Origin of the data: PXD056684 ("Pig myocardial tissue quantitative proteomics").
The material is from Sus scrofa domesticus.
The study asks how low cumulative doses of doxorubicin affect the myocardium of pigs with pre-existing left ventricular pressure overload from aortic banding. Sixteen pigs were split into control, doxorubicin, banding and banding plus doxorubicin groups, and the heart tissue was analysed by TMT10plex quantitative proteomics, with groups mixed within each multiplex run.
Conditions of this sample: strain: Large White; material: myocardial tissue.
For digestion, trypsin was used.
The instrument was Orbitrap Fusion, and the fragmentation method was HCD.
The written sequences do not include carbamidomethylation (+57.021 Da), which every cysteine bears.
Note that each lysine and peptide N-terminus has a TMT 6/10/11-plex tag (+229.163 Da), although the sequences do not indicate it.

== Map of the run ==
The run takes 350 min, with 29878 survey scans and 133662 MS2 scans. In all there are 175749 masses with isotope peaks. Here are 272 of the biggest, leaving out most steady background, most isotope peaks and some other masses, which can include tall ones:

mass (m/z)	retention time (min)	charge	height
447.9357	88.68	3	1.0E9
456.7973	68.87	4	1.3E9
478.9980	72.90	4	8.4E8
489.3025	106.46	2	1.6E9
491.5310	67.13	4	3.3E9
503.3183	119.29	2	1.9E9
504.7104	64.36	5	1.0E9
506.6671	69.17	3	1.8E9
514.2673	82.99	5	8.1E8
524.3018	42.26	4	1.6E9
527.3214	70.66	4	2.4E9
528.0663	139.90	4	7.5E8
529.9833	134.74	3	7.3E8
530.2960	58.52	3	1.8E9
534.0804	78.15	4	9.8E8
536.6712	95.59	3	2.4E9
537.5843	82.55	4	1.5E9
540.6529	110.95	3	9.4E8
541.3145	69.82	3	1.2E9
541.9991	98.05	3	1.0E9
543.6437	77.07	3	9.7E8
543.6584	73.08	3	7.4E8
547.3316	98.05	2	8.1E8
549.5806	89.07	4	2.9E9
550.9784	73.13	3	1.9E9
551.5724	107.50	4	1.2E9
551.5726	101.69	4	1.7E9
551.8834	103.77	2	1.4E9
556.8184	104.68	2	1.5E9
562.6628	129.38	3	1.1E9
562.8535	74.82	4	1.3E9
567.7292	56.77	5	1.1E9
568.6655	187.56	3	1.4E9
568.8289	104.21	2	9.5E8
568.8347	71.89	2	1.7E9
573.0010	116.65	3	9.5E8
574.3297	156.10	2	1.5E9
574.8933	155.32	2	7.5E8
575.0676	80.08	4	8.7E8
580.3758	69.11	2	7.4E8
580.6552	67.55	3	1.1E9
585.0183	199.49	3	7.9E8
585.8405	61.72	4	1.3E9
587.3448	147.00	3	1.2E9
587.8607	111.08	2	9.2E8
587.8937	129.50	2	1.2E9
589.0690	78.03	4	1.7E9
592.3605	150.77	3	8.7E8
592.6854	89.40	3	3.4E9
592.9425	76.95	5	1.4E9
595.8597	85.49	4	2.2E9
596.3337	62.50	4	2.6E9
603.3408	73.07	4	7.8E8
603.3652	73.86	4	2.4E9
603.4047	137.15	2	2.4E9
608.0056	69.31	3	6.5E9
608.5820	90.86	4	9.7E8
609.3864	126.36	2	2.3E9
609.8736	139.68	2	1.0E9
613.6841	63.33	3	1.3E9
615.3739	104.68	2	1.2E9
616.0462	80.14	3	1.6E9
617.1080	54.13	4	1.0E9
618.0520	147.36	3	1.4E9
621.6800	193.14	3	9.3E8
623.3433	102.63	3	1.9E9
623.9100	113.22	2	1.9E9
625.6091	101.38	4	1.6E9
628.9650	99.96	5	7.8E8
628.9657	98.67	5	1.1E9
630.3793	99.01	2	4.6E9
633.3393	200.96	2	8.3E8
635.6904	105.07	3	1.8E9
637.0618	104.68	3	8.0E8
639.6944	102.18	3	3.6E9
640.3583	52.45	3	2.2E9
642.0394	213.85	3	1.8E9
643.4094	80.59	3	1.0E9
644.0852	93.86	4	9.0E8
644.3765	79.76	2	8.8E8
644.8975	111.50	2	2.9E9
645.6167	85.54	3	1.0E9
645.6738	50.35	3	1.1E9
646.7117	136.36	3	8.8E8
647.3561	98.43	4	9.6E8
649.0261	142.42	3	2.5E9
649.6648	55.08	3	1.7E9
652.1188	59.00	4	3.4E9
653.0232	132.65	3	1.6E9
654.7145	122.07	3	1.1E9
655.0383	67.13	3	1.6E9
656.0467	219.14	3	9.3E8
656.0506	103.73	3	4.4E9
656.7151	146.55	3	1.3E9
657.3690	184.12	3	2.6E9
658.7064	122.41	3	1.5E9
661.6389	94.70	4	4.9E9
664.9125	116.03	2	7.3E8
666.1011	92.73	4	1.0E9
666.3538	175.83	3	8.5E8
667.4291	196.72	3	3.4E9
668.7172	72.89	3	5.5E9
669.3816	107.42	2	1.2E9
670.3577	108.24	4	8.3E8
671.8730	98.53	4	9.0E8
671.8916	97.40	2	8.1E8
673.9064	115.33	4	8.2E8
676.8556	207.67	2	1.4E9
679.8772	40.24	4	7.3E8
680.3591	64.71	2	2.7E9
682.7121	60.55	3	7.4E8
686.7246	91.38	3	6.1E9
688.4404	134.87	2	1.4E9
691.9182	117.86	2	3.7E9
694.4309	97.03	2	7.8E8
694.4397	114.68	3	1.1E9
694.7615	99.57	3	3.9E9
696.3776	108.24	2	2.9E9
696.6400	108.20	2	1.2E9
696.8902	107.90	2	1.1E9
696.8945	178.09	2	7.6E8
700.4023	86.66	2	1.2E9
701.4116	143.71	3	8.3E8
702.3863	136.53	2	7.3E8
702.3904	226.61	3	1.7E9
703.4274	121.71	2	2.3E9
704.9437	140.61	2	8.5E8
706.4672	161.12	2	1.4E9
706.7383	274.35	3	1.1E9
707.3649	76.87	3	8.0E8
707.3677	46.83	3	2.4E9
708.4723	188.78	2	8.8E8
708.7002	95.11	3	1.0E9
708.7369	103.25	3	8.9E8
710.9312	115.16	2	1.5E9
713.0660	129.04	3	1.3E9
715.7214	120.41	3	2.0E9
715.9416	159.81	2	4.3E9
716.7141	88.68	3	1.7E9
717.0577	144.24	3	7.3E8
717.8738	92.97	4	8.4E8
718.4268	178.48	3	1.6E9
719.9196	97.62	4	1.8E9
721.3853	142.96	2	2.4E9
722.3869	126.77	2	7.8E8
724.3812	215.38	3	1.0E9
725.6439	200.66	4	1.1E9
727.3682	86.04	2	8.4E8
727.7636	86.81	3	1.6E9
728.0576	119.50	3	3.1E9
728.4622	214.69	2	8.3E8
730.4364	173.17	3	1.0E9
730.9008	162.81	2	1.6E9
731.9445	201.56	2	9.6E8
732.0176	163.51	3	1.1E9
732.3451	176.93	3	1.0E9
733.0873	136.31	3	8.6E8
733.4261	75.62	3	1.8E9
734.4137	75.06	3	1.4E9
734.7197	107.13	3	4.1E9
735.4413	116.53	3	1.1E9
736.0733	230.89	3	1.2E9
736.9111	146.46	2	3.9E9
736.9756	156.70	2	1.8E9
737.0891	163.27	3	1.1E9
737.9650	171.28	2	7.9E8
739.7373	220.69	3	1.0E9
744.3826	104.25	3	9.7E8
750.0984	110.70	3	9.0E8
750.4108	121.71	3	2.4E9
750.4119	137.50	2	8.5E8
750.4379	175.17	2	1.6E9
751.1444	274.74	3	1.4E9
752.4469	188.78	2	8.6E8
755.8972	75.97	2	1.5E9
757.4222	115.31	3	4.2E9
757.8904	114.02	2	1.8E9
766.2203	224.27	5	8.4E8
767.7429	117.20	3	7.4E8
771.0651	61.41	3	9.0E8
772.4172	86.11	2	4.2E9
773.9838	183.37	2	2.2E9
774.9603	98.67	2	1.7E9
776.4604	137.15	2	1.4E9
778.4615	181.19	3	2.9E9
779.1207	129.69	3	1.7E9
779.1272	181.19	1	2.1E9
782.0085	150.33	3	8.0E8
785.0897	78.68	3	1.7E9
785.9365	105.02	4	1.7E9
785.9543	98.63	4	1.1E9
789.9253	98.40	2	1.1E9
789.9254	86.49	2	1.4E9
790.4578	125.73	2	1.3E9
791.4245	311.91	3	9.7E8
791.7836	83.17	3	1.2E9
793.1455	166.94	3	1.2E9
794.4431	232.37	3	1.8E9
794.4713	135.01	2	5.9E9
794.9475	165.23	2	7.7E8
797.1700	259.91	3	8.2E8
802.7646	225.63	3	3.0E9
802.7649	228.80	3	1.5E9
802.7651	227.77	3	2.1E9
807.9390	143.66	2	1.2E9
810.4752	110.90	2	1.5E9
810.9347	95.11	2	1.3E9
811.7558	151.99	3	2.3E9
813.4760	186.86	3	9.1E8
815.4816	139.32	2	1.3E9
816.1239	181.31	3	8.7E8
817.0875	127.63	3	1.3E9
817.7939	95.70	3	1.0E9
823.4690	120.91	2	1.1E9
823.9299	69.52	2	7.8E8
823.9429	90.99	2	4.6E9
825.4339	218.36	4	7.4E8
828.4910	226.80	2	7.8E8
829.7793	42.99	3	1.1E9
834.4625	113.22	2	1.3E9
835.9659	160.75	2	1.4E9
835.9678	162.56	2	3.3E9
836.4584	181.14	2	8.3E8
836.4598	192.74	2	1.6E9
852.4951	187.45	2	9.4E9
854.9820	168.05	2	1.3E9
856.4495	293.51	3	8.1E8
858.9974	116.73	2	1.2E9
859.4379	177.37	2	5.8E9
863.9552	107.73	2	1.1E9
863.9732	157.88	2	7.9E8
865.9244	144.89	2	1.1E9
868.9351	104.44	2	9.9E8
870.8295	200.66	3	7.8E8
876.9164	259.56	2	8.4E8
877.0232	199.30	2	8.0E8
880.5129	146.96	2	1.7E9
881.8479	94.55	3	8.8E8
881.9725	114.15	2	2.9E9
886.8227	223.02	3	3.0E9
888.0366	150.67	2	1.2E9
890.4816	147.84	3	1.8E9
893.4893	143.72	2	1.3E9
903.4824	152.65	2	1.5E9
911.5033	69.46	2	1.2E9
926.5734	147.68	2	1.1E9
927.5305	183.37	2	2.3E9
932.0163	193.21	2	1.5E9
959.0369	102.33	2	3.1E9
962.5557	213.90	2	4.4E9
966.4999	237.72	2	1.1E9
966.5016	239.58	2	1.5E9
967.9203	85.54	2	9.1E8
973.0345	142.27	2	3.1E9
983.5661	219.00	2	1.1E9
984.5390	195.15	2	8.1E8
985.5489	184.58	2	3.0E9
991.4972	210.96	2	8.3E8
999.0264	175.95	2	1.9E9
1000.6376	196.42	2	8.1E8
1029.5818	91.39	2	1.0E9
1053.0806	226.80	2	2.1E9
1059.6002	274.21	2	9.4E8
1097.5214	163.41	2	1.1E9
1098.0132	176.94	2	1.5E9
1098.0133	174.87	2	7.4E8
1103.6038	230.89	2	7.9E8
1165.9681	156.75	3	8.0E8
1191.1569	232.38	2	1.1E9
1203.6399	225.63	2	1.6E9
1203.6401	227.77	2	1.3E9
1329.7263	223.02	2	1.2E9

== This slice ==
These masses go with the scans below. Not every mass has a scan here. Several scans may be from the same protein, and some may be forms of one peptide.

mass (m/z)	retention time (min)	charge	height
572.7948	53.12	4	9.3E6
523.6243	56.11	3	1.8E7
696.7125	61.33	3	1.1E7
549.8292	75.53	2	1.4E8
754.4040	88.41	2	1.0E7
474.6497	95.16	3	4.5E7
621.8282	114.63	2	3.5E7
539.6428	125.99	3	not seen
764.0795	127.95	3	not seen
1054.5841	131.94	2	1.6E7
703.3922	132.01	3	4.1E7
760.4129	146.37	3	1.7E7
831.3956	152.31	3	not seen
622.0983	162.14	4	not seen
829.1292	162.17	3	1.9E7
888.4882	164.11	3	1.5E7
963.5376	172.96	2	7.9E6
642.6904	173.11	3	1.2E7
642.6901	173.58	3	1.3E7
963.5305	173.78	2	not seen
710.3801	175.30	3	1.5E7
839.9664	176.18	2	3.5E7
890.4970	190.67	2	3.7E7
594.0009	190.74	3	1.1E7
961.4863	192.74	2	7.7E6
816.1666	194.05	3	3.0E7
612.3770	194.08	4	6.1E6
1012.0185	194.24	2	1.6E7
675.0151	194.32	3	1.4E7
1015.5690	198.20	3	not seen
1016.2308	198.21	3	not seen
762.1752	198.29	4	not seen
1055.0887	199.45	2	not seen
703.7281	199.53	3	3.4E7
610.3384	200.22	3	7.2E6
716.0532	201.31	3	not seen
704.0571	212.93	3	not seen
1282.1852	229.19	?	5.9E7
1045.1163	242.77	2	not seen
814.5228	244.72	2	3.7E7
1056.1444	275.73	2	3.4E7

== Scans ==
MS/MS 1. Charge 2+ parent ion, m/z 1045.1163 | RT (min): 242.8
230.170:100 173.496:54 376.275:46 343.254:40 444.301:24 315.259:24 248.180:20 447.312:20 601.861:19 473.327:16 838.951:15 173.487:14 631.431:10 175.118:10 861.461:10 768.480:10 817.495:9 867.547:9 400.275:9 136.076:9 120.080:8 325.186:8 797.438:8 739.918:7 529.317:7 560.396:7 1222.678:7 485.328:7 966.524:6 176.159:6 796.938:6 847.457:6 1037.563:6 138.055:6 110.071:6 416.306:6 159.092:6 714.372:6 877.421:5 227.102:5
Interpreted peaks:
376.28: y1 +K
447.31: y2 +A
560.40: y3 +I
631.43: y4 +A
817.50: y6 +GE
1222.68: y9 +LEY
343.25: b1 +L
444.30: b2 +T
768.48: b5 +PVQ
867.55: b6 +V
315.26: a1
416.31: a2
325.19: int PVQ
136.08: imm. Y
230.17: cleaved tag
Candidate peptides:
#1 LTPVQVLEYGEAIAK 99%
From: Sorbin and SH3 domain containing 1 (SORBS1, A0A8D0SML5)

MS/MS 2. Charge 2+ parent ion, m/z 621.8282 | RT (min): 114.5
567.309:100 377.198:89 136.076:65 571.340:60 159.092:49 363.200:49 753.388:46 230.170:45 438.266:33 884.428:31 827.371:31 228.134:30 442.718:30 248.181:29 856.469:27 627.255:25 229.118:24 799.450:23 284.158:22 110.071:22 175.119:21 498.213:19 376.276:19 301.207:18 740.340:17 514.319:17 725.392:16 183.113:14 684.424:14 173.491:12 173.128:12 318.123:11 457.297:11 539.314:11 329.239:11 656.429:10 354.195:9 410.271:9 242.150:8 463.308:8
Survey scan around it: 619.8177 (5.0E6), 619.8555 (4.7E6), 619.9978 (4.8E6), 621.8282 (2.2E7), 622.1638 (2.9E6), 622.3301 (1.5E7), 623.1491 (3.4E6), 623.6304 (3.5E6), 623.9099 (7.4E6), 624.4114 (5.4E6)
Interpreted peaks:
301.21: b1 +A
438.27: b2 +H
567.31: b3 +E
753.39: b4 +W
377.20: b4^2+
884.43: b5 +M
442.72: b5^2+
228.13: y2-H2O
229.12: y2-NH3
410.27: a2
539.31: a3
725.39: a4
242.15: int LQ
110.07: imm. H
159.09: imm. W
230.17: cleaved tag
Candidate peptides:
#1 AHEWMLQV 95%
From: Branched-chain-amino-acid aminotransferase, mitochondrial (BCAT2, A0A8D1P2D0)

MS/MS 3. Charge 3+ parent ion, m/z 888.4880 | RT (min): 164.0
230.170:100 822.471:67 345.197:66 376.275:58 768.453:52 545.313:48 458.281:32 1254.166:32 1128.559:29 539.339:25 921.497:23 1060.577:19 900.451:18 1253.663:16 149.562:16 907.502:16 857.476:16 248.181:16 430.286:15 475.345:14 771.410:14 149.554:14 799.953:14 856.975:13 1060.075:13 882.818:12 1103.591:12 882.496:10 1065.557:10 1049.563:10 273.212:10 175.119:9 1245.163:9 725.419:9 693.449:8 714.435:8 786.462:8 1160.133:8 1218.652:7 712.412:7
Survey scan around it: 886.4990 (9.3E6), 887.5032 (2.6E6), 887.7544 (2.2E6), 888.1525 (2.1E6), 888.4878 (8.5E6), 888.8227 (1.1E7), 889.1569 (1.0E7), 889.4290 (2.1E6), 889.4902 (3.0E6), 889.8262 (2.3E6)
Interpreted peaks:
376.28: y1 +K
539.34: y2 +Y
725.42: y3 +W
822.47: y4 +P
1065.56: y6 +NE
768.45: y8^2+ +LK
1060.08: y13^2+
1103.59: y14^2+ +S
1160.13: y15^2+ +I
345.20: b1 +D
458.28: b2 +I
545.31: b3 +S
771.41: b5 +PE
900.45: b6 +E
1128.56: b8 +ID
799.95: b10^2+ +LK
856.98: b11^2+ +N
921.50: b12^2+ +E
430.29: a2
882.82: p-NH3^3+
714.44: int LKNE
230.17: cleaved tag
857.48: b11^2+ 13C
1060.58: y13^2+ 13C
Candidate peptides:
#1 DISPEEIDLKNEPWYK 99%
From: Sorbin and SH3 domain containing 1 (SORBS1, A0A8D0SML5)

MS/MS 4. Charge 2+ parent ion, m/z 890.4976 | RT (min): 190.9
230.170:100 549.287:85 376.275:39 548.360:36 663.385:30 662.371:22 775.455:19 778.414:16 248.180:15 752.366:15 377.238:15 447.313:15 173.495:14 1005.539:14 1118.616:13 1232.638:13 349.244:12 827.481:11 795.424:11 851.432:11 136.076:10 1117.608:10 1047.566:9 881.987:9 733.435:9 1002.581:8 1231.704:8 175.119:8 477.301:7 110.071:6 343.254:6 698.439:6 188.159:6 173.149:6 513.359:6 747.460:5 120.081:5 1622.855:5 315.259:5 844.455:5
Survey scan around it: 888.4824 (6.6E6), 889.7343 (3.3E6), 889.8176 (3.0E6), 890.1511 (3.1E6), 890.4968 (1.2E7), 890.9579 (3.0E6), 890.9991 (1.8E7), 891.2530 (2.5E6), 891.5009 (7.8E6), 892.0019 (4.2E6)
Interpreted peaks:
376.28: y1 +K
447.31: y2 +A
548.36: y3 +T
663.39: y4 +D
778.41: y5 +D
1005.54: y7 +NI
1118.62: y8 +L
1231.70: y9 +L
377.24: b1 +F
549.29: b3 +GD
662.37: b4 +L
775.46: b5 +L
1002.58: b7 +NI
1117.61: b8 +D
1232.64: b9 +D
349.24: a1
747.46: a5
881.99: p-NH3^2+
120.08: imm. F
230.17: cleaved tag
Candidate peptides:
#1 FGDLLNIDDTAK 99%
From: Sorbin and SH3 domain containing 1 (SORBS1, A0A8D0SML5)
Likely co-fragmented peptide: VLAANEYGIGLPAETTEPVKVSEPPLPPGR (4+), giving y1 175.12, b3 513.36, b5 698.44, y7 733.44, b6 827.48, b8 1047.57

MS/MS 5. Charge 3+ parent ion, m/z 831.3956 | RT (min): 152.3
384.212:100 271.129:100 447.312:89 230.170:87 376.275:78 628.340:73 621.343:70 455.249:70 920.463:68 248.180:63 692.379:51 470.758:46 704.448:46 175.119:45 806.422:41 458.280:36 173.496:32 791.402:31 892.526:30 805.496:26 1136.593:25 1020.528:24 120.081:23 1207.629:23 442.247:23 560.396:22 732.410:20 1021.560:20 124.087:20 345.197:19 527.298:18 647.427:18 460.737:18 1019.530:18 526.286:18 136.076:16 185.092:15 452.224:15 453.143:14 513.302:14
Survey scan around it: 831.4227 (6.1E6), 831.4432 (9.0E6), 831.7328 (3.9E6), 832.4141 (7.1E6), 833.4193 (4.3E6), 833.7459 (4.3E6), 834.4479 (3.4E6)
Interpreted peaks: -
Candidate peptides: not identified

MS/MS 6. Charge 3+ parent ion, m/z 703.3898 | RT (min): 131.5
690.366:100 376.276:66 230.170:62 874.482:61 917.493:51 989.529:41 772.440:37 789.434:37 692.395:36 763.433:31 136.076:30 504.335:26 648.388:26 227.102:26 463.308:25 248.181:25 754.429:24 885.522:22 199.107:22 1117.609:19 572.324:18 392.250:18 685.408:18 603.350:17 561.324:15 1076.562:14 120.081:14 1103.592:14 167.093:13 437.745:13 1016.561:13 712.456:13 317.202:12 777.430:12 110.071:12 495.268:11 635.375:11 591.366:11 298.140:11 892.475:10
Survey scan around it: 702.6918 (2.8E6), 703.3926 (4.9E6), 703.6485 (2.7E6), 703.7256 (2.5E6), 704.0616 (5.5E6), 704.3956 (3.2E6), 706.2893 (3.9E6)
Interpreted peaks:
376.28: y1 +K
463.31: y2 +S
591.37: y3 +Q
648.39: y4 +G
777.43: y5 +E
874.48: y6 +P
437.75: y6^2+
572.32: b3 +VNE
685.41: b4 +L
772.44: b5 +S
885.52: b6 +L
754.43: b5-H2O
1117.61: b8-H2O
136.08: imm. Y
230.17: cleaved tag
Candidate peptides:
#1 VNELSLYSVPEGQSK 99%
From: MICOS complex subunit (APOO, A0A8D1MC70)

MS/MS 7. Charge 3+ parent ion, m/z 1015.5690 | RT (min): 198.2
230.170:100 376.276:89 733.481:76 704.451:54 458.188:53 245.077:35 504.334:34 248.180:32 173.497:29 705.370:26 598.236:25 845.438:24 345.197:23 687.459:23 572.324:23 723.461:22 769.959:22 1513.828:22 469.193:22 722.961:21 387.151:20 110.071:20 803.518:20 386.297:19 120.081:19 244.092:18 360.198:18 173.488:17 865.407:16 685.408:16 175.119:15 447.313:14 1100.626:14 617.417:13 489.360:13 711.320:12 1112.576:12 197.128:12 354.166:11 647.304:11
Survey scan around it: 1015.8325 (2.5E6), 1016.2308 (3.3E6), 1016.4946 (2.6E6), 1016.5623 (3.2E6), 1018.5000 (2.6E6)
Interpreted peaks:
376.28: y1 +K
687.46: y4 +PLT
722.96: y9^2+
1100.63: y16^2+
345.20: b1 +D
572.32: b3 +LN
685.41: b4 +L
845.44: b5 +C
230.17: cleaved tag
723.46: y9^2+ 13C
Candidate peptides:
#1 DLNLCPTELEADLGKTEPLTK 90%
From: Sorbin and SH3 domain containing 1 (SORBS1, A0A8D0SML5)

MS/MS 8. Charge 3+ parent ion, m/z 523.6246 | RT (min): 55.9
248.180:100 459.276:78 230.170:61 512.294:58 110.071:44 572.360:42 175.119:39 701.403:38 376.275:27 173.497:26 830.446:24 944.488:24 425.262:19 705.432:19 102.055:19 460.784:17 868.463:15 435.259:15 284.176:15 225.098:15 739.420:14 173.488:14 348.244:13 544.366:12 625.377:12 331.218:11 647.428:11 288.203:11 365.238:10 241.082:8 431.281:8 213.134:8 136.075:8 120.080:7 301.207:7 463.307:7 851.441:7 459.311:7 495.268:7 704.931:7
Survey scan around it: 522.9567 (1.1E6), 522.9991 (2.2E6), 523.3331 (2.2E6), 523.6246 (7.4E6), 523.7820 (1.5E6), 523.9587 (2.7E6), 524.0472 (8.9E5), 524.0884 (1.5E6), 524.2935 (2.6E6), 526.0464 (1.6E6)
Interpreted peaks:
175.12: y1 +R
288.20: y2 +L
425.26: y3 +H
213.13: y3^2+
512.29: y4 +S
625.38: y5 +I
739.42: y6 +N
868.46: y7 +E
331.22: b1 +T
459.28: b2 +Q
572.36: b3 +L
701.40: b4 +E
830.45: b5 +E
944.49: b6 +N
495.27: y4-NH3
851.44: y7-NH3
431.28: a2
544.37: a3
225.10: int SH
102.06: imm. E
110.07: imm. H
230.17: cleaved tag
Candidate peptides:
#1 TQLEENISHLR 99%
From: MICOS complex subunit (APOO, A0A8D1MC70)

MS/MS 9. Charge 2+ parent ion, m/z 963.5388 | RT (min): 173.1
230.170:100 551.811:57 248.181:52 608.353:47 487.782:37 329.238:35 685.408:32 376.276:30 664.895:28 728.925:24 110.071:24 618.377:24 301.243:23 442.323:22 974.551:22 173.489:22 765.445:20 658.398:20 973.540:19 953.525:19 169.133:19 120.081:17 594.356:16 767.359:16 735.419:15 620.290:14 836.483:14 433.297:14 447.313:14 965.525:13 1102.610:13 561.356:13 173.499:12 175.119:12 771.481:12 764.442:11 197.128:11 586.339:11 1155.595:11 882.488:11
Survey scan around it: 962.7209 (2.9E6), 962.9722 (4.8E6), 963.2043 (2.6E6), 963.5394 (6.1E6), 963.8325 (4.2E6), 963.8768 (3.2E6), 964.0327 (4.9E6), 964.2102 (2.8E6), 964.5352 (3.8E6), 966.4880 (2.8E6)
Interpreted peaks:
376.28: y1 +K
433.30: y2 +G
561.36: y3 +Q
735.42: y5 +SS
882.49: y6 +F
953.53: y7 +A
1155.60: y9 +SD
329.24: b1 +V
442.32: b2 +I
658.40: b4 +SE
771.48: b5 +L
973.54: b7 +SD
301.24: a1
120.08: imm. F
230.17: cleaved tag
974.55: b7 13C
Candidate peptides:
#1 VISELSDAFSSQGK 90%
From: Sorbin and SH3 domain containing 1 (SORBS1, A0A8D0SML5)

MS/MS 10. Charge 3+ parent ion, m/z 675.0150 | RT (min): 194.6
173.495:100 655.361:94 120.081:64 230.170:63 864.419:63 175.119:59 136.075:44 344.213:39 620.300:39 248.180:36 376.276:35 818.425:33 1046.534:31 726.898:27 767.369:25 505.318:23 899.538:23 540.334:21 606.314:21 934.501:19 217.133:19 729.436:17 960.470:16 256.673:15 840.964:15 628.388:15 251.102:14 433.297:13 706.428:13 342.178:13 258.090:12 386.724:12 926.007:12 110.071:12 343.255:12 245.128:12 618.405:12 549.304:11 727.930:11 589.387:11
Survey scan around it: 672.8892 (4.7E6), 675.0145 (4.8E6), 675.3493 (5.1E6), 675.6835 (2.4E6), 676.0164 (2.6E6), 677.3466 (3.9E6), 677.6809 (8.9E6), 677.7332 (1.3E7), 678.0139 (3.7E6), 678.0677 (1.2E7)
Interpreted peaks:
175.12: y1 +R
620.30: y6
767.37: y7 +F
864.42: y8 +P
344.21: b1 +N
540.33: b3 +PV
655.36: b4 +D
818.43: b5 +Y
1046.53: b7 +ID
245.13: y2-NH3
342.18: y3-NH3
960.47: y9-NH3
120.08: imm. F
136.08: imm. Y
230.17: cleaved tag
Candidate peptides:
#1 NPVDYIDLPFSSSPSR 99%
From: Sorbin and SH3 domain containing 1 (SORBS1, A0A8D0SML5)

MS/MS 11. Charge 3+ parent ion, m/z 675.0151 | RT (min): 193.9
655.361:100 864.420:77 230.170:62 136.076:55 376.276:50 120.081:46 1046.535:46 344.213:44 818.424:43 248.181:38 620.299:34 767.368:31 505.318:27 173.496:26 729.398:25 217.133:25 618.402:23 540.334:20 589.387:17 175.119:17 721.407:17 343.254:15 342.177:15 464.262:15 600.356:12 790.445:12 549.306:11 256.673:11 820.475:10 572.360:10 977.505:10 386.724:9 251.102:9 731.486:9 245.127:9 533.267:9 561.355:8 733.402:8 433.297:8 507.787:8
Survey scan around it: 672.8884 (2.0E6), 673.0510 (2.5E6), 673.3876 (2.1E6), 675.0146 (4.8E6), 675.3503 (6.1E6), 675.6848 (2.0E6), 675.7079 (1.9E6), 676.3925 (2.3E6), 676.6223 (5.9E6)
The same precursor as scan 10. Recurring here: scan 10's b3, b4, b5, b7, y1, y6, y7 and y8.
Interpreted peaks:
175.12: y1 +R
533.27: y5
620.30: y6 +S
767.37: y7 +F
864.42: y8 +P
977.51: y9 +L
344.21: b1 +N
540.33: b3 +PV
655.36: b4 +D
818.42: b5 +Y
1046.54: b7 +ID
245.13: y2-NH3
342.18: y3-NH3
120.08: imm. F
136.08: imm. Y
230.17: cleaved tag
Candidate peptides:
#1 NPVDYIDLPFSSSPSR 99%
From: Sorbin and SH3 domain containing 1 (SORBS1, A0A8D0SML5)

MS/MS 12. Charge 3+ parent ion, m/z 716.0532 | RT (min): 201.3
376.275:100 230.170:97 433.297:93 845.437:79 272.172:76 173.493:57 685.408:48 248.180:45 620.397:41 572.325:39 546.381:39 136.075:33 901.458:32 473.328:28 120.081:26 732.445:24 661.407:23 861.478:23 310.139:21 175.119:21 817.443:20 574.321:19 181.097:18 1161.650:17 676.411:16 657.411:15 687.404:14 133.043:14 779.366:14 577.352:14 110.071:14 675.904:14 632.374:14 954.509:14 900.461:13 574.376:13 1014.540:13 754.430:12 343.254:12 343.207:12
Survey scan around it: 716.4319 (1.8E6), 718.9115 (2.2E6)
Relative to scan 7, this peptide measures about 898.55 Da lighter. Shared peaks include scan 7's b3, b4, b5 and y1.
Interpreted peaks:
376.28: y1 +K
433.30: y2 +G
546.38: y3 +L
661.41: y4 +D
732.45: y5 +A
572.33: b3 +DLN
685.41: b4 +L
845.44: b5 +C
657.41: a4
817.44: a5
133.04: imm. C(cam)
230.17: cleaved tag
Candidate peptides:
#1 DLNLCPTELEADLGK 98%
From: Sorbin and SH3 domain containing 1 (SORBS1, A0A8D0SML5)

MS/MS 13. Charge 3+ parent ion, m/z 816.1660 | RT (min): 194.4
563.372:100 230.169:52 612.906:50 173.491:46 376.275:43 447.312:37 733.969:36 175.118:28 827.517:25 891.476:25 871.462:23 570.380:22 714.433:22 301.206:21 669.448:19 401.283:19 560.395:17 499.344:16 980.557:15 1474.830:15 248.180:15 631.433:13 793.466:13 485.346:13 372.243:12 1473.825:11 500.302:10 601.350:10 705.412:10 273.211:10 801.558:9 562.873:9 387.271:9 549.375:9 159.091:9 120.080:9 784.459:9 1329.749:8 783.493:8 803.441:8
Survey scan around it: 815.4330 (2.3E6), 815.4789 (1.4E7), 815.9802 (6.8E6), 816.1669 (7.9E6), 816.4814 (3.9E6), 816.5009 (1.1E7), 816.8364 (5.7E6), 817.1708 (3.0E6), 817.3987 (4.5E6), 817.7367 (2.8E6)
Compared with scan 1, the neutral mass is about 357.26 Da heavier. Recurring here: that scan's y1, y2, y3 and y4. Shifted by that mass: scan 1's b2 to 801.56 (b3 here).
Interpreted peaks:
376.28: y1 +K
447.31: y2 +A
560.40: y3 +I
631.43: y4 +A
980.56: y7 +YGE
801.56: b3 +KLT
401.28: b3^2+
499.34: b5^2+ +PV
563.37: b6^2+ +Q
612.91: b7^2+ +V
669.45: b8^2+ +L
733.97: b9^2+ +E
230.17: cleaved tag
Candidate peptides:
#1 KLTPVQVLEYGEAIAK 99%
From: Sorbin and SH3 domain containing 1 (SORBS1, A0A8D0SML5)
Likely co-fragmented peptide: AAQTLLWTELVR (2+), giving y1 175.12, b2 372.24, y3 387.27, b3 500.30, b4 601.35, b5 714.43, y6 803.44, b6 827.52, y11 1329.75

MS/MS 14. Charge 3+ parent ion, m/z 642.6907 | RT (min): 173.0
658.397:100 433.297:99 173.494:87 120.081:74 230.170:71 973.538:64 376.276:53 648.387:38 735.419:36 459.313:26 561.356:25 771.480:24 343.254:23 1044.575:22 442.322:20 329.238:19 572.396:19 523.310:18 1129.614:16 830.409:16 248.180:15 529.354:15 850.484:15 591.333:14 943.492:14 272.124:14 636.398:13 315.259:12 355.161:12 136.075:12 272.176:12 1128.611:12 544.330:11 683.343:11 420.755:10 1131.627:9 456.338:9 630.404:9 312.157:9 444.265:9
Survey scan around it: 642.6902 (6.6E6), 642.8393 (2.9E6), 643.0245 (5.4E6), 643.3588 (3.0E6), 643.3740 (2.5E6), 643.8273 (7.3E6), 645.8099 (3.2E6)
Same neutral mass as scan 9, in a different charge state and at about the same time. Shared peaks include scan 9's b2, b4, b5, b7, y1, y2, y3 and y5.
Interpreted peaks:
376.28: y1 +K
433.30: y2 +G
561.36: y3 +Q
648.39: y4 +S
735.42: y5 +S
329.24: b1 +V
442.32: b2 +I
529.35: b3 +S
658.40: b4 +E
771.48: b5 +L
973.54: b7 +SD
1044.58: b8 +A
544.33: y3-NH3
630.40: a4
120.08: imm. F
230.17: cleaved tag
Candidate peptides:
#1 VISELSDAFSSQGK 99%
From: Sorbin and SH3 domain containing 1 (SORBS1, A0A8D0SML5)

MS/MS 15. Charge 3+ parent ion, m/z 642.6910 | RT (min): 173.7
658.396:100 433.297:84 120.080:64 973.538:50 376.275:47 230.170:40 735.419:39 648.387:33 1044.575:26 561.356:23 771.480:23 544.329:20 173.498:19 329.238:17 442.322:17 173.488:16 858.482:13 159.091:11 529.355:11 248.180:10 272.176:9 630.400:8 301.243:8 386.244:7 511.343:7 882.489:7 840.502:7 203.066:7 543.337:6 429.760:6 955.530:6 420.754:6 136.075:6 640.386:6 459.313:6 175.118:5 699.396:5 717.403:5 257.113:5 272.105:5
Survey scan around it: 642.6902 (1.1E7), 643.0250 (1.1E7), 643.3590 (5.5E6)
The same precursor as scan 14. The peaks in common include scan 14's b5, b7, b8, y1, y2, y3, y4 and y5.
Interpreted peaks:
376.28: y1 +K
433.30: y2 +G
561.36: y3 +Q
648.39: y4 +S
735.42: y5 +S
882.49: y6 +F
329.24: b1 +V
442.32: b2 +I
529.36: b3 +S
658.40: b4 +E
771.48: b5 +L
973.54: b7 +SD
1044.58: b8 +A
544.33: y3-NH3
717.40: y5-H2O
511.34: b3-H2O
640.39: b4-H2O
840.50: b6-H2O
955.53: b7-H2O
301.24: a1
630.40: a4
203.07: int SD
120.08: imm. F
230.17: cleaved tag
Candidate peptides:
#1 VISELSDAFSSQGK 99%
From: Sorbin and SH3 domain containing 1 (SORBS1, A0A8D0SML5)

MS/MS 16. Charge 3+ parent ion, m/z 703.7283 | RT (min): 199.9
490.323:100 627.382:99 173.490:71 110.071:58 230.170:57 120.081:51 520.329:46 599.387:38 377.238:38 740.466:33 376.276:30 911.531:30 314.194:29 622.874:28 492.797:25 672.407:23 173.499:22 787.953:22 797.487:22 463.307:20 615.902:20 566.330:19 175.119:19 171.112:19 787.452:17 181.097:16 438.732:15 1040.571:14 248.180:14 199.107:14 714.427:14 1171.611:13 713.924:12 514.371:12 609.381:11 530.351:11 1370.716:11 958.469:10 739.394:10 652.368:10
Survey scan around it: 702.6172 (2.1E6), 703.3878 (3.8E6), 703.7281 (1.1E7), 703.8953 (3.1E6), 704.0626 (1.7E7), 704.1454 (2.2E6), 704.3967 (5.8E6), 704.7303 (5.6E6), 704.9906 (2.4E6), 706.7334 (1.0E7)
Interpreted peaks:
175.12: y1 +R
514.37: y4 +LIL
797.49: y7 +GPE
911.53: y8 +N
1040.57: y9 +E
1171.61: y10 +M
377.24: b1 +F
490.32: b2 +L
627.38: b3 +H
314.19: b3^2+
740.47: b4 +I
599.39: a3
171.11: int PT-CO
181.10: int PT-H2O
199.11: int PT
110.07: imm. H
120.08: imm. F
230.17: cleaved tag
Candidate peptides:
#1 FLHIPTMENGPELILR 99%
From: Branched-chain-amino-acid aminotransferase, mitochondrial (BCAT2, A0A8D1P2D0)

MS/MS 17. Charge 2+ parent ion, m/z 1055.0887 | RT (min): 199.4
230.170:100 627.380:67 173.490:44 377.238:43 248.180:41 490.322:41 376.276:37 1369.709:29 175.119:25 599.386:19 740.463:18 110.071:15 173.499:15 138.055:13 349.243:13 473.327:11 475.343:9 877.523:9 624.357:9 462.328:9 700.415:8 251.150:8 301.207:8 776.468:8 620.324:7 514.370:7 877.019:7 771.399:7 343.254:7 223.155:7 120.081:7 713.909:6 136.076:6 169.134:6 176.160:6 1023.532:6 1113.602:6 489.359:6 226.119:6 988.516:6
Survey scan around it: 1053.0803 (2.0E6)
The same neutral mass as scan 16, in a different charge state and at about the same time. Shared peaks include scan 16's b1, b2, b3, b4, y1 and y4.
Interpreted peaks:
175.12: y1 +R
514.37: y4 +LIL
377.24: b1 +F
490.32: b2 +L
627.38: b3 +H
740.46: b4 +I
1369.71: b10
349.24: a1
462.33: a2
599.39: a3
223.16: int LH-CO
251.15: int LH
110.07: imm. H
120.08: imm. F
230.17: cleaved tag
Candidate peptides:
#1 FLHIPTMENGPELILR 90%
From: Branched-chain-amino-acid aminotransferase, mitochondrial (BCAT2, A0A8D1P2D0)

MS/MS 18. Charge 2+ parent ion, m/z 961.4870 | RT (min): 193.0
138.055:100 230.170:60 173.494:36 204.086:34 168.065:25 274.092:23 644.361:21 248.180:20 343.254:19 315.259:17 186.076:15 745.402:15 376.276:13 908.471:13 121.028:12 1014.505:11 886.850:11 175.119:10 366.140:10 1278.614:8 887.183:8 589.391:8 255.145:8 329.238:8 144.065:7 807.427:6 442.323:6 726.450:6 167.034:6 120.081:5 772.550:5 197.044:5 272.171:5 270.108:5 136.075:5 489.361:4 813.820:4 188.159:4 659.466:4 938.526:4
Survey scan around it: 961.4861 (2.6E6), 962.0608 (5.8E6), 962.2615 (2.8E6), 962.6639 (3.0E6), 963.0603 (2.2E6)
Interpreted peaks:
175.12: y1 +R
272.17: y2 +P
745.40: y6
1014.51: y9 +PGD
1278.61: y11 +YT
343.25: b1 +I
644.36: b3 +WD
807.43: b4 +Y
908.47: b5 +T
255.15: y2-NH3
315.26: a1
270.11: int PGD
136.08: imm. Y
230.17: cleaved tag
Candidate peptides:
#1 IWDYTPGDCSILPR 99%
From: Sorbin and SH3 domain containing 1 (SORBS1, A0A8D0SML5)

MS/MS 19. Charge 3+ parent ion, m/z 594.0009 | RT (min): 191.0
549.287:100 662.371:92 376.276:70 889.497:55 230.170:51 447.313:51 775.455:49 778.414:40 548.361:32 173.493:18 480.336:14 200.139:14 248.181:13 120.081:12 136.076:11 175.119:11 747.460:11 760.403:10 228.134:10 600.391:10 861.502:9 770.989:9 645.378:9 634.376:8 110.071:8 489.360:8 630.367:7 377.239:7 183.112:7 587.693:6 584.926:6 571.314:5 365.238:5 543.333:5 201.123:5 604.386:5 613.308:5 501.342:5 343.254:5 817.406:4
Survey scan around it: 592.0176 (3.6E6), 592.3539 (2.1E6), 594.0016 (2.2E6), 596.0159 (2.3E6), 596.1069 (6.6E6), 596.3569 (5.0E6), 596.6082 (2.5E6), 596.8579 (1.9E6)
Same neutral mass as scan 4, at another charge and at about the same time. Recurring here: that scan's b1, b3, b4, b5, y1, y2, y3 and y5.
Interpreted peaks:
376.28: y1 +K
447.31: y2 +A
548.36: y3 +T
778.41: y5 +DD
377.24: b1 +F
549.29: b3 +GD
662.37: b4 +L
775.46: b5 +L
889.50: b6 +N
645.38: y4-H2O
760.40: y5-H2O
634.38: a4
747.46: a5
861.50: a6
200.14: int LN-CO
228.13: int LN
120.08: imm. F
230.17: cleaved tag
Candidate peptides:
#1 FGDLLNIDDTAK 99%
From: Sorbin and SH3 domain containing 1 (SORBS1, A0A8D0SML5)

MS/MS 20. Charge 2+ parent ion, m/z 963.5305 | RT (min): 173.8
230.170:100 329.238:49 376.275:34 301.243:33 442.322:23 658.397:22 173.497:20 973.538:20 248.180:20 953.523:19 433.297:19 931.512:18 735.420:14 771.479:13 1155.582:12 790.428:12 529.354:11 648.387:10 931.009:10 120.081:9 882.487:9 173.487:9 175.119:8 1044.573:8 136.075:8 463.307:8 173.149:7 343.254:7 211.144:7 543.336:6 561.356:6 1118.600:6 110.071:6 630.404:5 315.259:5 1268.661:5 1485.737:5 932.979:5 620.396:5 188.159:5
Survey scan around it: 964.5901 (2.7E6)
The same neutral mass as scan 14, in a different charge state. Shared peaks include that scan's b5, b7, b8, y1, y2, y3, y4 and y5.
Interpreted peaks:
376.28: y1 +K
433.30: y2 +G
561.36: y3 +Q
648.39: y4 +S
735.42: y5 +S
882.49: y6 +F
953.52: y7 +A
1155.58: y9 +SD
1268.66: y10 +L
329.24: b1 +V
442.32: b2 +I
529.35: b3 +S
658.40: b4 +E
771.48: b5 +L
973.54: b7 +SD
1044.57: b8 +A
301.24: a1
630.40: a4
120.08: imm. F
230.17: cleaved tag
Candidate peptides:
#1 VISELSDAFSSQGK 99%
From: Sorbin and SH3 domain containing 1 (SORBS1, A0A8D0SML5)

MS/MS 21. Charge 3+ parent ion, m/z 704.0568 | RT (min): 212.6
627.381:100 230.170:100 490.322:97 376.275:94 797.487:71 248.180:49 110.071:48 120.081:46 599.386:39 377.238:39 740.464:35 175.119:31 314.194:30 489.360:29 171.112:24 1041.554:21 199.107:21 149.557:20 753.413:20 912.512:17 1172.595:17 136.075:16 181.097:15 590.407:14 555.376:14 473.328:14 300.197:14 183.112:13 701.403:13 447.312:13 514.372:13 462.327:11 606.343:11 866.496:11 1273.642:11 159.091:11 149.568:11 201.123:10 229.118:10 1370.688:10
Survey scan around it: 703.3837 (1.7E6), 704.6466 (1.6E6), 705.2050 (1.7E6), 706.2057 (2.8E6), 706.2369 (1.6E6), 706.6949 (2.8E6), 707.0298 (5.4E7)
Against scan 16, the neutral mass is about 0.99 Da heavier. Recurring here: that scan's b1, b2, b3, b3^2+, b4, y1, y4 and y7. Moved by the same mass: scan 16's y8 to 912.51, y9 to 1041.55, y10 to 1172.60.
Interpreted peaks:
175.12: y1 +R
514.37: y4 +LIL
797.49: y7 +GPE
912.51: y8 +N(deam)
1041.55: y9 +E
1172.60: y10 +M
1273.64: y11 +T
377.24: b1 +F
490.32: b2 +L
627.38: b3 +H
314.19: b3^2+
740.46: b4 +I
1370.69: b10
462.33: a2
599.39: a3
171.11: int PT-CO
181.10: int PT-H2O
199.11: int PT
110.07: imm. H
120.08: imm. F
230.17: cleaved tag
Candidate peptides:
#1 FLHIPTMEN(deam)GPELILR 99%
From: Branched-chain-amino-acid aminotransferase, mitochondrial (BCAT2, A0A8D1P2D0)

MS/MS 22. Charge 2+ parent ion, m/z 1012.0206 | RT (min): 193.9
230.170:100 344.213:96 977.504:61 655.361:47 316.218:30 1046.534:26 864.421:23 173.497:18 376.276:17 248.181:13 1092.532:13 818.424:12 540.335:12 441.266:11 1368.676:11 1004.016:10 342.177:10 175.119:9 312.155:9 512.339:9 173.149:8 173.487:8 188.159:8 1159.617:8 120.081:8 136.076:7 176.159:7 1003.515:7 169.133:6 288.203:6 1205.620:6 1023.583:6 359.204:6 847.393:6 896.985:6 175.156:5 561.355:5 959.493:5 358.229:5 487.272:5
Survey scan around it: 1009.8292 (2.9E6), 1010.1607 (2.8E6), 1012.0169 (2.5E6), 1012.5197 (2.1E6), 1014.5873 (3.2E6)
The same neutral mass as scan 11, at another charge and at about the same time. The peaks in common include scan 11's b1, b3, b4, b5, b7, y1, y8 and y9.
Interpreted peaks:
175.12: y1 +R
359.20: y3 +PS
864.42: y8
977.50: y9 +L
1092.53: y10 +D
1205.62: y11 +I
1368.68: y12 +Y
344.21: b1 +N
441.27: b2 +P
540.34: b3 +V
655.36: b4 +D
818.42: b5 +Y
1046.53: b7 +ID
1159.62: b8 +L
342.18: y3-NH3
847.39: y8-NH3
959.49: y9-H2O
316.22: a1
512.34: a3
1003.52: p-NH3^2+
312.16: int PVD
120.08: imm. F
136.08: imm. Y
230.17: cleaved tag
1004.02: p-NH3^2+ 13C
Candidate peptides:
#1 NPVDYIDLPFSSSPSR 99%
From: Sorbin and SH3 domain containing 1 (SORBS1, A0A8D0SML5)

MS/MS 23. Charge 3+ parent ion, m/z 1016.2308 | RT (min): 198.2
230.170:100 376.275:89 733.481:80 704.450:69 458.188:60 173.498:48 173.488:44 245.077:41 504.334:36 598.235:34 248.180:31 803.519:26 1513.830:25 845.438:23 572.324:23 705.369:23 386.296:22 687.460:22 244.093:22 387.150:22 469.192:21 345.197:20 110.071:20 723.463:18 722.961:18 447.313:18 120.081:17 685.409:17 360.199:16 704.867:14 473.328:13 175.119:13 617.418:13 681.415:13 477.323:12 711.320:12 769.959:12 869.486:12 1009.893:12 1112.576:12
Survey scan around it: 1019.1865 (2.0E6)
Interpreted peaks:
376.28: y1 +K
477.32: y2 +T
687.46: y4 +PL
722.96: y9^2+
345.20: b1 +D
572.32: b3 +LN
685.41: b4 +L
845.44: b5 +C
1009.89: p-NH3^3+
230.17: cleaved tag
723.46: y9^2+ 13C
Candidate peptides:
#1 DLNLCPTELEADLGKTEPLTK picked at isotope +2 90%
From: Sorbin and SH3 domain containing 1 (SORBS1, A0A8D0SML5)

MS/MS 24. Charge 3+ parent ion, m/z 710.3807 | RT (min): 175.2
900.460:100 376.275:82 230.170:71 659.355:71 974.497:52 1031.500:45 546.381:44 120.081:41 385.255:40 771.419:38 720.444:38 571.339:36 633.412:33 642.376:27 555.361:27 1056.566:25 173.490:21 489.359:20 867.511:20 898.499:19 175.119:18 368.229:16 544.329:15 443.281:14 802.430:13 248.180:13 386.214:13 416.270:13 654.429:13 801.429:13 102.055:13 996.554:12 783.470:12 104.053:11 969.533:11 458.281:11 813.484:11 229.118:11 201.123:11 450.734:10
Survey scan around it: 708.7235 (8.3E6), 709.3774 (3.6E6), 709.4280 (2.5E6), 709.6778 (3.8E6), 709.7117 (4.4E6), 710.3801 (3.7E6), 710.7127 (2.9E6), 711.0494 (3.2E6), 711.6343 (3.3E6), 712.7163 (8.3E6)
Interpreted peaks:
175.12: y1 +R
385.26: y3 +PL
555.36: y5 +GI
654.43: y6 +V
783.47: y7 +E
898.50: y8 +D
969.53: y9 +A
1056.57: y10 +S
416.27: b2 +SV
544.33: b3 +Q
659.36: b4 +D
974.50: b7 +LSD
368.23: y3-NH3
102.06: imm. E
230.17: cleaved tag
Candidate peptides:
#1 SVQDLSDVSADEVGIPLR 99%
From: Sorbin and SH3 domain containing 1 (SORBS1, A0A8D0SML5)
Likely co-fragmented peptide: NVQAEEMVEFSSGLK (3+), giving y1 376.28, b2 443.28, y2 489.36, y3 546.38, b3 571.34, y4 633.41, b4 642.38, y5 720.44, b5 771.42, y6 867.51, b6 900.46, y7 996.55, b7 1031.50

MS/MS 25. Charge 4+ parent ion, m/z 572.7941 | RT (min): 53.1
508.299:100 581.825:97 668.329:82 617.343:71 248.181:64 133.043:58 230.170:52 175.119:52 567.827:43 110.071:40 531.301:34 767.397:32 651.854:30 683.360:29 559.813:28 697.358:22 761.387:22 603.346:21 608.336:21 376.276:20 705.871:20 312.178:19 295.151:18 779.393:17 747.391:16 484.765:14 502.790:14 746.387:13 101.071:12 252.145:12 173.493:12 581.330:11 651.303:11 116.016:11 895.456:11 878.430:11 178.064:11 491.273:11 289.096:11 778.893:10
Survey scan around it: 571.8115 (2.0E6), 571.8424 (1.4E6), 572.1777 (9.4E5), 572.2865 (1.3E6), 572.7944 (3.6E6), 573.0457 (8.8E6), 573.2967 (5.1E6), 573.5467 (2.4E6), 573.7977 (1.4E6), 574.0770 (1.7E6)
Interpreted peaks:
175.12: y1 +R
312.18: y2 +H
508.30: y4 +PV
668.33: y5 +C
767.40: y6 +V
895.46: y7 +Q
502.79: b7^2+
531.30: b8^2+ +G
581.83: b9^2+ +T
617.34: b10^2+ +A
697.36: b11^2+ +C
761.39: b12^2+ +Q
295.15: y2-NH3
491.27: y4-NH3
651.30: y5-NH3
878.43: y7-NH3
608.34: b10-H2O^2+
289.10: int CQ
101.07: imm. Q
110.07: imm. H
133.04: imm. C(cam)
230.17: cleaved tag
Candidate peptides:
#1 VREVFGSGTACQVCPVHR 99%
From: Branched-chain-amino-acid aminotransferase, mitochondrial (BCAT2, A0A8D1P2D0)

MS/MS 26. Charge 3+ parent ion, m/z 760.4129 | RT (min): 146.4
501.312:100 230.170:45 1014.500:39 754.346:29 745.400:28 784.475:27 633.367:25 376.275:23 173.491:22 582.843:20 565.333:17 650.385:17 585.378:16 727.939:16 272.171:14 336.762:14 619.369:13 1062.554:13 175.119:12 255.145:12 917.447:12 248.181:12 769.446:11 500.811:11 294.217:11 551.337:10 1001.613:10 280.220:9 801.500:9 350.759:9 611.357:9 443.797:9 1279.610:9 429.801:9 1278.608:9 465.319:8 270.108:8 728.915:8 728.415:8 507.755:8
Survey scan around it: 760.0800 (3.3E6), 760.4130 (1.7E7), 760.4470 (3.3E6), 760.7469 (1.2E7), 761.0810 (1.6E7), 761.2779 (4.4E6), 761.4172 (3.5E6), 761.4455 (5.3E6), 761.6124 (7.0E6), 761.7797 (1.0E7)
Relative to scan 18, the neutral mass is about 357.26 Da heavier. Recurring here: scan 18's y1, y2, y6, y9 and y11. Shifted by that mass: that scan's b3 to 1001.61 (b4 here).
Interpreted peaks:
175.12: y1 +R
272.17: y2 +P
745.40: y6
917.45: y8 +GD
1014.50: y9 +P
507.76: y9^2+
1278.61: y11 +YT
294.22: b1^2+ +K
350.76: b2^2+ +I
443.80: b3^2+ +W
1001.61: b4 +D
501.31: b4^2+
582.84: b5^2+ +Y
633.37: b6^2+ +T
255.15: y2-NH3
270.11: int PGD
230.17: cleaved tag
1279.61: y11 13C
Candidate peptides:
#1 KIWDYTPGDCSILPR 99%
From: Sorbin and SH3 domain containing 1 (SORBS1, A0A8D0SML5)

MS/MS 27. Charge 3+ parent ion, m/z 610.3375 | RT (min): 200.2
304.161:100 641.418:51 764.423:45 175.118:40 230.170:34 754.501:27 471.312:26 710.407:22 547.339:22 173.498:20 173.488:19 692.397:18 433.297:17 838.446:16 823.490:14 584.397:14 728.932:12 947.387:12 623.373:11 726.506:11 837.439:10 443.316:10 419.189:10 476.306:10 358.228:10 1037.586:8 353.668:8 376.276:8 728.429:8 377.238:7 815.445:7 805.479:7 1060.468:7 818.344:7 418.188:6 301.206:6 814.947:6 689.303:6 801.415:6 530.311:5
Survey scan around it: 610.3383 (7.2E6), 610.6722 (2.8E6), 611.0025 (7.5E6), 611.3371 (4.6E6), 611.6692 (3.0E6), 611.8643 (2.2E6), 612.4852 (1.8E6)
Interpreted peaks: -
Candidate peptides: unknown

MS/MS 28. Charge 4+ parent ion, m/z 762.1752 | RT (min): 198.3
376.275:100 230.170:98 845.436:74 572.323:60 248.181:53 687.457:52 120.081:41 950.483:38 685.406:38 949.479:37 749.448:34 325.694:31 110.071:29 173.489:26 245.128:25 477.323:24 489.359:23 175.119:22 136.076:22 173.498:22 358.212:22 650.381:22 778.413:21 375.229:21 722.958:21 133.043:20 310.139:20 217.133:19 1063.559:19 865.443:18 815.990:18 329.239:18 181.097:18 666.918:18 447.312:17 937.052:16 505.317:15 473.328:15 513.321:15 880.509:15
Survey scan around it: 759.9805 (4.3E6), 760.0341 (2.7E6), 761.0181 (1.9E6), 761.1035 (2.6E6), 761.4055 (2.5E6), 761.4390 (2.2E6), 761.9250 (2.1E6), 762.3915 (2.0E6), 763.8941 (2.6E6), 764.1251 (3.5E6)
Interpreted peaks:
376.28: y1 +K
477.32: y2 +T
687.46: y4 +PL
722.96: y9^2+
815.99: y11^2+ +AD
880.51: y12^2+ +E
937.05: y13^2+ +L
572.32: b3 +DLN
685.41: b4 +L
845.44: b5 +C
133.04: imm. C(cam)
230.17: cleaved tag
Candidate peptides:
#1 DLNLCPTELEADLGKTEPLTK picked at isotope +1 99%
From: Sorbin and SH3 domain containing 1 (SORBS1, A0A8D0SML5)

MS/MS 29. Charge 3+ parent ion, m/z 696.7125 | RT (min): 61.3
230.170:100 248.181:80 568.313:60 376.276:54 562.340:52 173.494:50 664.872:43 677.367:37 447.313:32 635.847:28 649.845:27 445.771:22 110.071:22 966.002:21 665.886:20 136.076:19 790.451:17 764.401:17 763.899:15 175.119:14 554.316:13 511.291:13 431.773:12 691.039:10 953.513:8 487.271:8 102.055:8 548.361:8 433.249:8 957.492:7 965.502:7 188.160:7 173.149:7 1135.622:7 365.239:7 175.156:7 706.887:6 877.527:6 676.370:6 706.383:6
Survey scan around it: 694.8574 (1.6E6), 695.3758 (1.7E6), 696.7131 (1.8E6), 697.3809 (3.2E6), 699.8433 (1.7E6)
Interpreted peaks:
376.28: y1 +K
562.34: y3 +GE
677.37: y4 +D
790.45: y5 +I
953.51: y6 +Y
445.77: b4^2+
511.29: b5^2+ +M
1135.62: b6 +N
568.31: b6^2+
649.85: b7^2+ +Y
706.38: b8^2+ +I
763.90: b9^2+ +D
691.04: p-NH3^3+
102.06: imm. E
136.08: imm. Y
230.17: cleaved tag
706.89: b8^2+ 13C
764.40: b9^2+ 13C
Candidate peptides:
#1 SKSEMNYIDGEK 99%
From: Sorbin and SH3 domain containing 1 (SORBS1, A0A8D0SML5)

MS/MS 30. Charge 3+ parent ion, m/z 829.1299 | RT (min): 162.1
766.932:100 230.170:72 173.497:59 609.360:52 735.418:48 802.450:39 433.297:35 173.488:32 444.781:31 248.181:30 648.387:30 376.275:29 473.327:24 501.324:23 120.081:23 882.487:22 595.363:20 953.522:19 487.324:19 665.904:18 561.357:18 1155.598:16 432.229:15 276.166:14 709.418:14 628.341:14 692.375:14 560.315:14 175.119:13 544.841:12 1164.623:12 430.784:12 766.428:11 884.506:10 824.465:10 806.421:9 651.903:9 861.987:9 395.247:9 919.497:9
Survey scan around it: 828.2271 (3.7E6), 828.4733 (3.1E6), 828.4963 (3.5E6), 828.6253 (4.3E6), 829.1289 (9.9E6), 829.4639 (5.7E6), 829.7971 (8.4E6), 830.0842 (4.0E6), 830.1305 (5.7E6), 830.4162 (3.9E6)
Against scan 9, the neutral mass is about 559.30 Da heavier. Recurring here: that scan's y1, y2, y3, y5, y6 and y7.
Interpreted peaks:
376.28: y1 +K
433.30: y2 +G
561.36: y3 +Q
648.39: y4 +S
735.42: y5 +S
882.49: y6 +F
953.52: y7 +A
432.23: b2 +SD
395.25: b3^2+ +K
444.78: b4^2+ +V
501.32: b5^2+ +I
544.84: b6^2+ +S
609.36: b7^2+ +E
665.90: b8^2+ +L
709.42: b9^2+ +S
766.93: b10^2+ +D
802.45: b11^2+ +A
919.50: b13^2+ +FS
120.08: imm. F
230.17: cleaved tag
Candidate peptides:
#1 SDKVISELSDAFSSQGK 99%
From: Sorbin and SH3 domain containing 1 (SORBS1, A0A8D0SML5)

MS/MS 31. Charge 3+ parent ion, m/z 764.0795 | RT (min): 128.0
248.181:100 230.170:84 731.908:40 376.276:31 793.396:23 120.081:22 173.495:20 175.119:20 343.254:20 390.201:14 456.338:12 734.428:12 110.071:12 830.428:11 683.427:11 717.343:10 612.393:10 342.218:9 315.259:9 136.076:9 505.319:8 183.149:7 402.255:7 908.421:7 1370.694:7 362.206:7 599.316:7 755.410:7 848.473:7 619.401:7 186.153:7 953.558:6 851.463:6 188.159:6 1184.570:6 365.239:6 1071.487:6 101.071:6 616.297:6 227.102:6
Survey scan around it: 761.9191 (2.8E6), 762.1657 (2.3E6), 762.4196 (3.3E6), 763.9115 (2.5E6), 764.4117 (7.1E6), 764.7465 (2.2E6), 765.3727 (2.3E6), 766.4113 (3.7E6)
Interpreted peaks:
175.12: y1 +R
599.32: y5
402.26: b2 +AT
612.39: b4 +PL
683.43: b5 +A
953.56: b8 +QAA
101.07: imm. Q
230.17: cleaved tag
Candidate peptides:
#1 ATPLAQAAPLAEVDNPPTER 90%
From: 5'-AMP-activated protein kinase subunit gamma-3 (PRKAG3, Q9MYP4)

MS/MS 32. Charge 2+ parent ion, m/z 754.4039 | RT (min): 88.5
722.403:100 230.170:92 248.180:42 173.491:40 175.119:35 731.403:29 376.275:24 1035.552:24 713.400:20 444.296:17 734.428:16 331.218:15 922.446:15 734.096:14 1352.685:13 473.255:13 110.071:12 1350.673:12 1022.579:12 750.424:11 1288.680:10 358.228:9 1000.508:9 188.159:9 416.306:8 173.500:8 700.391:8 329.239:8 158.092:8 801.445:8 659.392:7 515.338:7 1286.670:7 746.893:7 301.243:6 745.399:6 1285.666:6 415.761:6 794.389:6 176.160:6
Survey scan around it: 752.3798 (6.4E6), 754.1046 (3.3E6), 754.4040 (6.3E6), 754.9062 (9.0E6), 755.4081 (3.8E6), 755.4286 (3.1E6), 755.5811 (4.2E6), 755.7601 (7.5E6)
Interpreted peaks:
175.12: y1 +R
1035.55: y9
358.23: b1 +Q
473.26: b2 +D
794.39: b5 +SFS
922.45: b6 +Q
158.09: y1-NH3
745.40: p-H2O^2+
230.17: cleaved tag
Candidate peptides:
#1 QDSFSQLQLGR 99%
From: Sorbin and SH3 domain containing 1 (SORBS1, A0A8D0SML5)

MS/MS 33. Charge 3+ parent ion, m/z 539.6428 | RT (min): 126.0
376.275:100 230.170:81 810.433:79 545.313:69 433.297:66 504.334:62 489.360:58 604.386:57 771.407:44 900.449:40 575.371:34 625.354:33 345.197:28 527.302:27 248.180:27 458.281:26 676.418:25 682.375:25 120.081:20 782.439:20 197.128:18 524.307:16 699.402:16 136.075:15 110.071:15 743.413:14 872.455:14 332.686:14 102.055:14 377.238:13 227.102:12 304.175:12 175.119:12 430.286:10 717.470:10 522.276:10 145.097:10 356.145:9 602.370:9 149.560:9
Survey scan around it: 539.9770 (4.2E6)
Compared with scan 3, this peptide measures about 1046.54 Da lighter. The peaks in common include scan 3's b1, b2, b3, b5, b6 and y1.
Interpreted peaks:
376.28: y1 +K
489.36: y2 +L
604.39: y3 +D
717.47: y4 +I
345.20: b1 +D
458.28: b2 +I
545.31: b3 +S
771.41: b5 +PE
900.45: b6 +E
527.30: b3-H2O
430.29: a2
743.41: a5
872.46: a6
356.15: int PEE
102.06: imm. E
230.17: cleaved tag
Candidate peptides:
#1 DISPEEIDLK 99%
From: Sorbin and SH3 domain containing 1 (SORBS1, A0A8D0SML5)

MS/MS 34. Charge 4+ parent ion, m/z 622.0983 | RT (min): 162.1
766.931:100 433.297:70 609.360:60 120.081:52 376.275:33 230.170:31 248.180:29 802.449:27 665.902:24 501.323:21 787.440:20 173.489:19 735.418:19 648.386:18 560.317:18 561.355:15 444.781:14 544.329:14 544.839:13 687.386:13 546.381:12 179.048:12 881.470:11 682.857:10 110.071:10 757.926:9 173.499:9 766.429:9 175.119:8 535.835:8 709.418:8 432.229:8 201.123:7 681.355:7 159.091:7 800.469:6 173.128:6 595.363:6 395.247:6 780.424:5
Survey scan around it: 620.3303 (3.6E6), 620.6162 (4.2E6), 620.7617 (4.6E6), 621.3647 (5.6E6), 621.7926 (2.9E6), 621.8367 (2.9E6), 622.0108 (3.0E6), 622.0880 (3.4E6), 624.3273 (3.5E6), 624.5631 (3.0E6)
The same neutral mass as scan 30, in a different charge state and at about the same time. The peaks in common include that scan's b9^2+, b10^2+, b11^2+, y1, y2, y3, y4 and y5.
Interpreted peaks:
376.28: y1 +K
433.30: y2 +G
561.36: y3 +Q
648.39: y4 +S
735.42: y5 +S
432.23: b2 +SD
395.25: b3^2+ +K
444.78: b4^2+ +V
501.32: b5^2+ +I
544.84: b6^2+ +S
609.36: b7^2+ +E
665.90: b8^2+ +L
709.42: b9^2+ +S
766.93: b10^2+ +D
802.45: b11^2+ +A
544.33: y3-NH3
535.84: b6-H2O^2+
757.93: b10-H2O^2+
173.13: int IS-CO
201.12: int IS
120.08: imm. F
230.17: cleaved tag
Candidate peptides:
#1 SDKVISELSDAFSSQGK 99%
From: Sorbin and SH3 domain containing 1 (SORBS1, A0A8D0SML5)
Likely co-fragmented peptide: LTVEDPVTVEYITR (3+), giving y1 175.12, y5 681.36, y6 780.42, b5 787.44, y7 881.47

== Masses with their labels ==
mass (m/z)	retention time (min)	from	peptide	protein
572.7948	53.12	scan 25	VREVFGSGTACQVCPVHR	BCAT2
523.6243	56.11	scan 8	TQLEENISHLR	APOO
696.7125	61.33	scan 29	SKSEMNYIDGEK	SORBS1
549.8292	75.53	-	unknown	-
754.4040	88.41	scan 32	QDSFSQLQLGR	SORBS1
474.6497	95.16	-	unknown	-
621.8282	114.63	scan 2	AHEWMLQV	BCAT2
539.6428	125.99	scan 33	DISPEEIDLK	SORBS1
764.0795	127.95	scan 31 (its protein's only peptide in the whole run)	ATPLAQAAPLAEVDNPPTER	PRKAG3 (rests on one peptide)
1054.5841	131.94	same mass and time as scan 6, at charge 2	VNELSLYSVPEGQSK	APOO
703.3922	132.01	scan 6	VNELSLYSVPEGQSK	APOO
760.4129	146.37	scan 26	KIWDYTPGDCSILPR	SORBS1
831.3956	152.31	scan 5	unknown	-
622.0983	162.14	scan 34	SDKVISELSDAFSSQGK	SORBS1
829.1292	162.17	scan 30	SDKVISELSDAFSSQGK	SORBS1
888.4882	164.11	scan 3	DISPEEIDLKNEPWYK	SORBS1
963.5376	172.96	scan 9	VISELSDAFSSQGK	SORBS1
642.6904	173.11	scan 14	VISELSDAFSSQGK	SORBS1
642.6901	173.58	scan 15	VISELSDAFSSQGK	SORBS1
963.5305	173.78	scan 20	VISELSDAFSSQGK	SORBS1
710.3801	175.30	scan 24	SVQDLSDVSADEVGIPLR	SORBS1
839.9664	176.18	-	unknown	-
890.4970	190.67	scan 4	FGDLLNIDDTAK	SORBS1
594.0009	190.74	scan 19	FGDLLNIDDTAK	SORBS1
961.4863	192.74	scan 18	IWDYTPGDCSILPR	SORBS1
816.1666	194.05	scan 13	KLTPVQVLEYGEAIAK	SORBS1
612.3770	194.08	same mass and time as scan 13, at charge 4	KLTPVQVLEYGEAIAK	SORBS1
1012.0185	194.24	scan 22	NPVDYIDLPFSSSPSR	SORBS1
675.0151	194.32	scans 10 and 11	NPVDYIDLPFSSSPSR	SORBS1
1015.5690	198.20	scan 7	DLNLCPTELEADLGKTEPLTK	SORBS1
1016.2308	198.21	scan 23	DLNLCPTELEADLGKTEPLTK picked at isotope +2	SORBS1
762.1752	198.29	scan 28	DLNLCPTELEADLGKTEPLTK picked at isotope +1	SORBS1
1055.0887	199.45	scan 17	FLHIPTMENGPELILR	BCAT2
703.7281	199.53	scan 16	FLHIPTMENGPELILR	BCAT2
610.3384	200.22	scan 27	unknown	-
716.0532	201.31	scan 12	DLNLCPTELEADLGK	SORBS1
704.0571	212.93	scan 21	FLHIPTMEN(deam)GPELILR	BCAT2
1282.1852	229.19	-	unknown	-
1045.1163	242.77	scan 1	LTPVQVLEYGEAIAK	SORBS1
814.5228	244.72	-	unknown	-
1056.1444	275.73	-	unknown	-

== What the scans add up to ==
- Scans 1, 3, 4, 7, 9, 10, 11, 12, 13, 14, 15, 18, 19, 20, 22, 23, 24, 26, 28, 29, 30, 32, 33 and 34: 15 peptides of Sorbin and SH3 domain containing 1 (SORBS1, A0A8D0SML5). These scans cover residues 358-375, 468-479, 543-558, 572-586, 596-616, 1255-1266, 1338-1353, 1411-1426 and 1567-1594 of its 1766 residues.
- Scans 2, 16, 17, 21 and 25: 3 peptides of Branched-chain-amino-acid aminotransferase, mitochondrial (BCAT2, A0A8D1P2D0). These scans cover residues 538-555, 562-577 and 591-598 of its 598 residues.
- Scans 6 and 8: 2 peptides of MICOS complex subunit (APOO, A0A8D1MC70). These scans cover residues 37-51 and 58-68 of its 198 residues.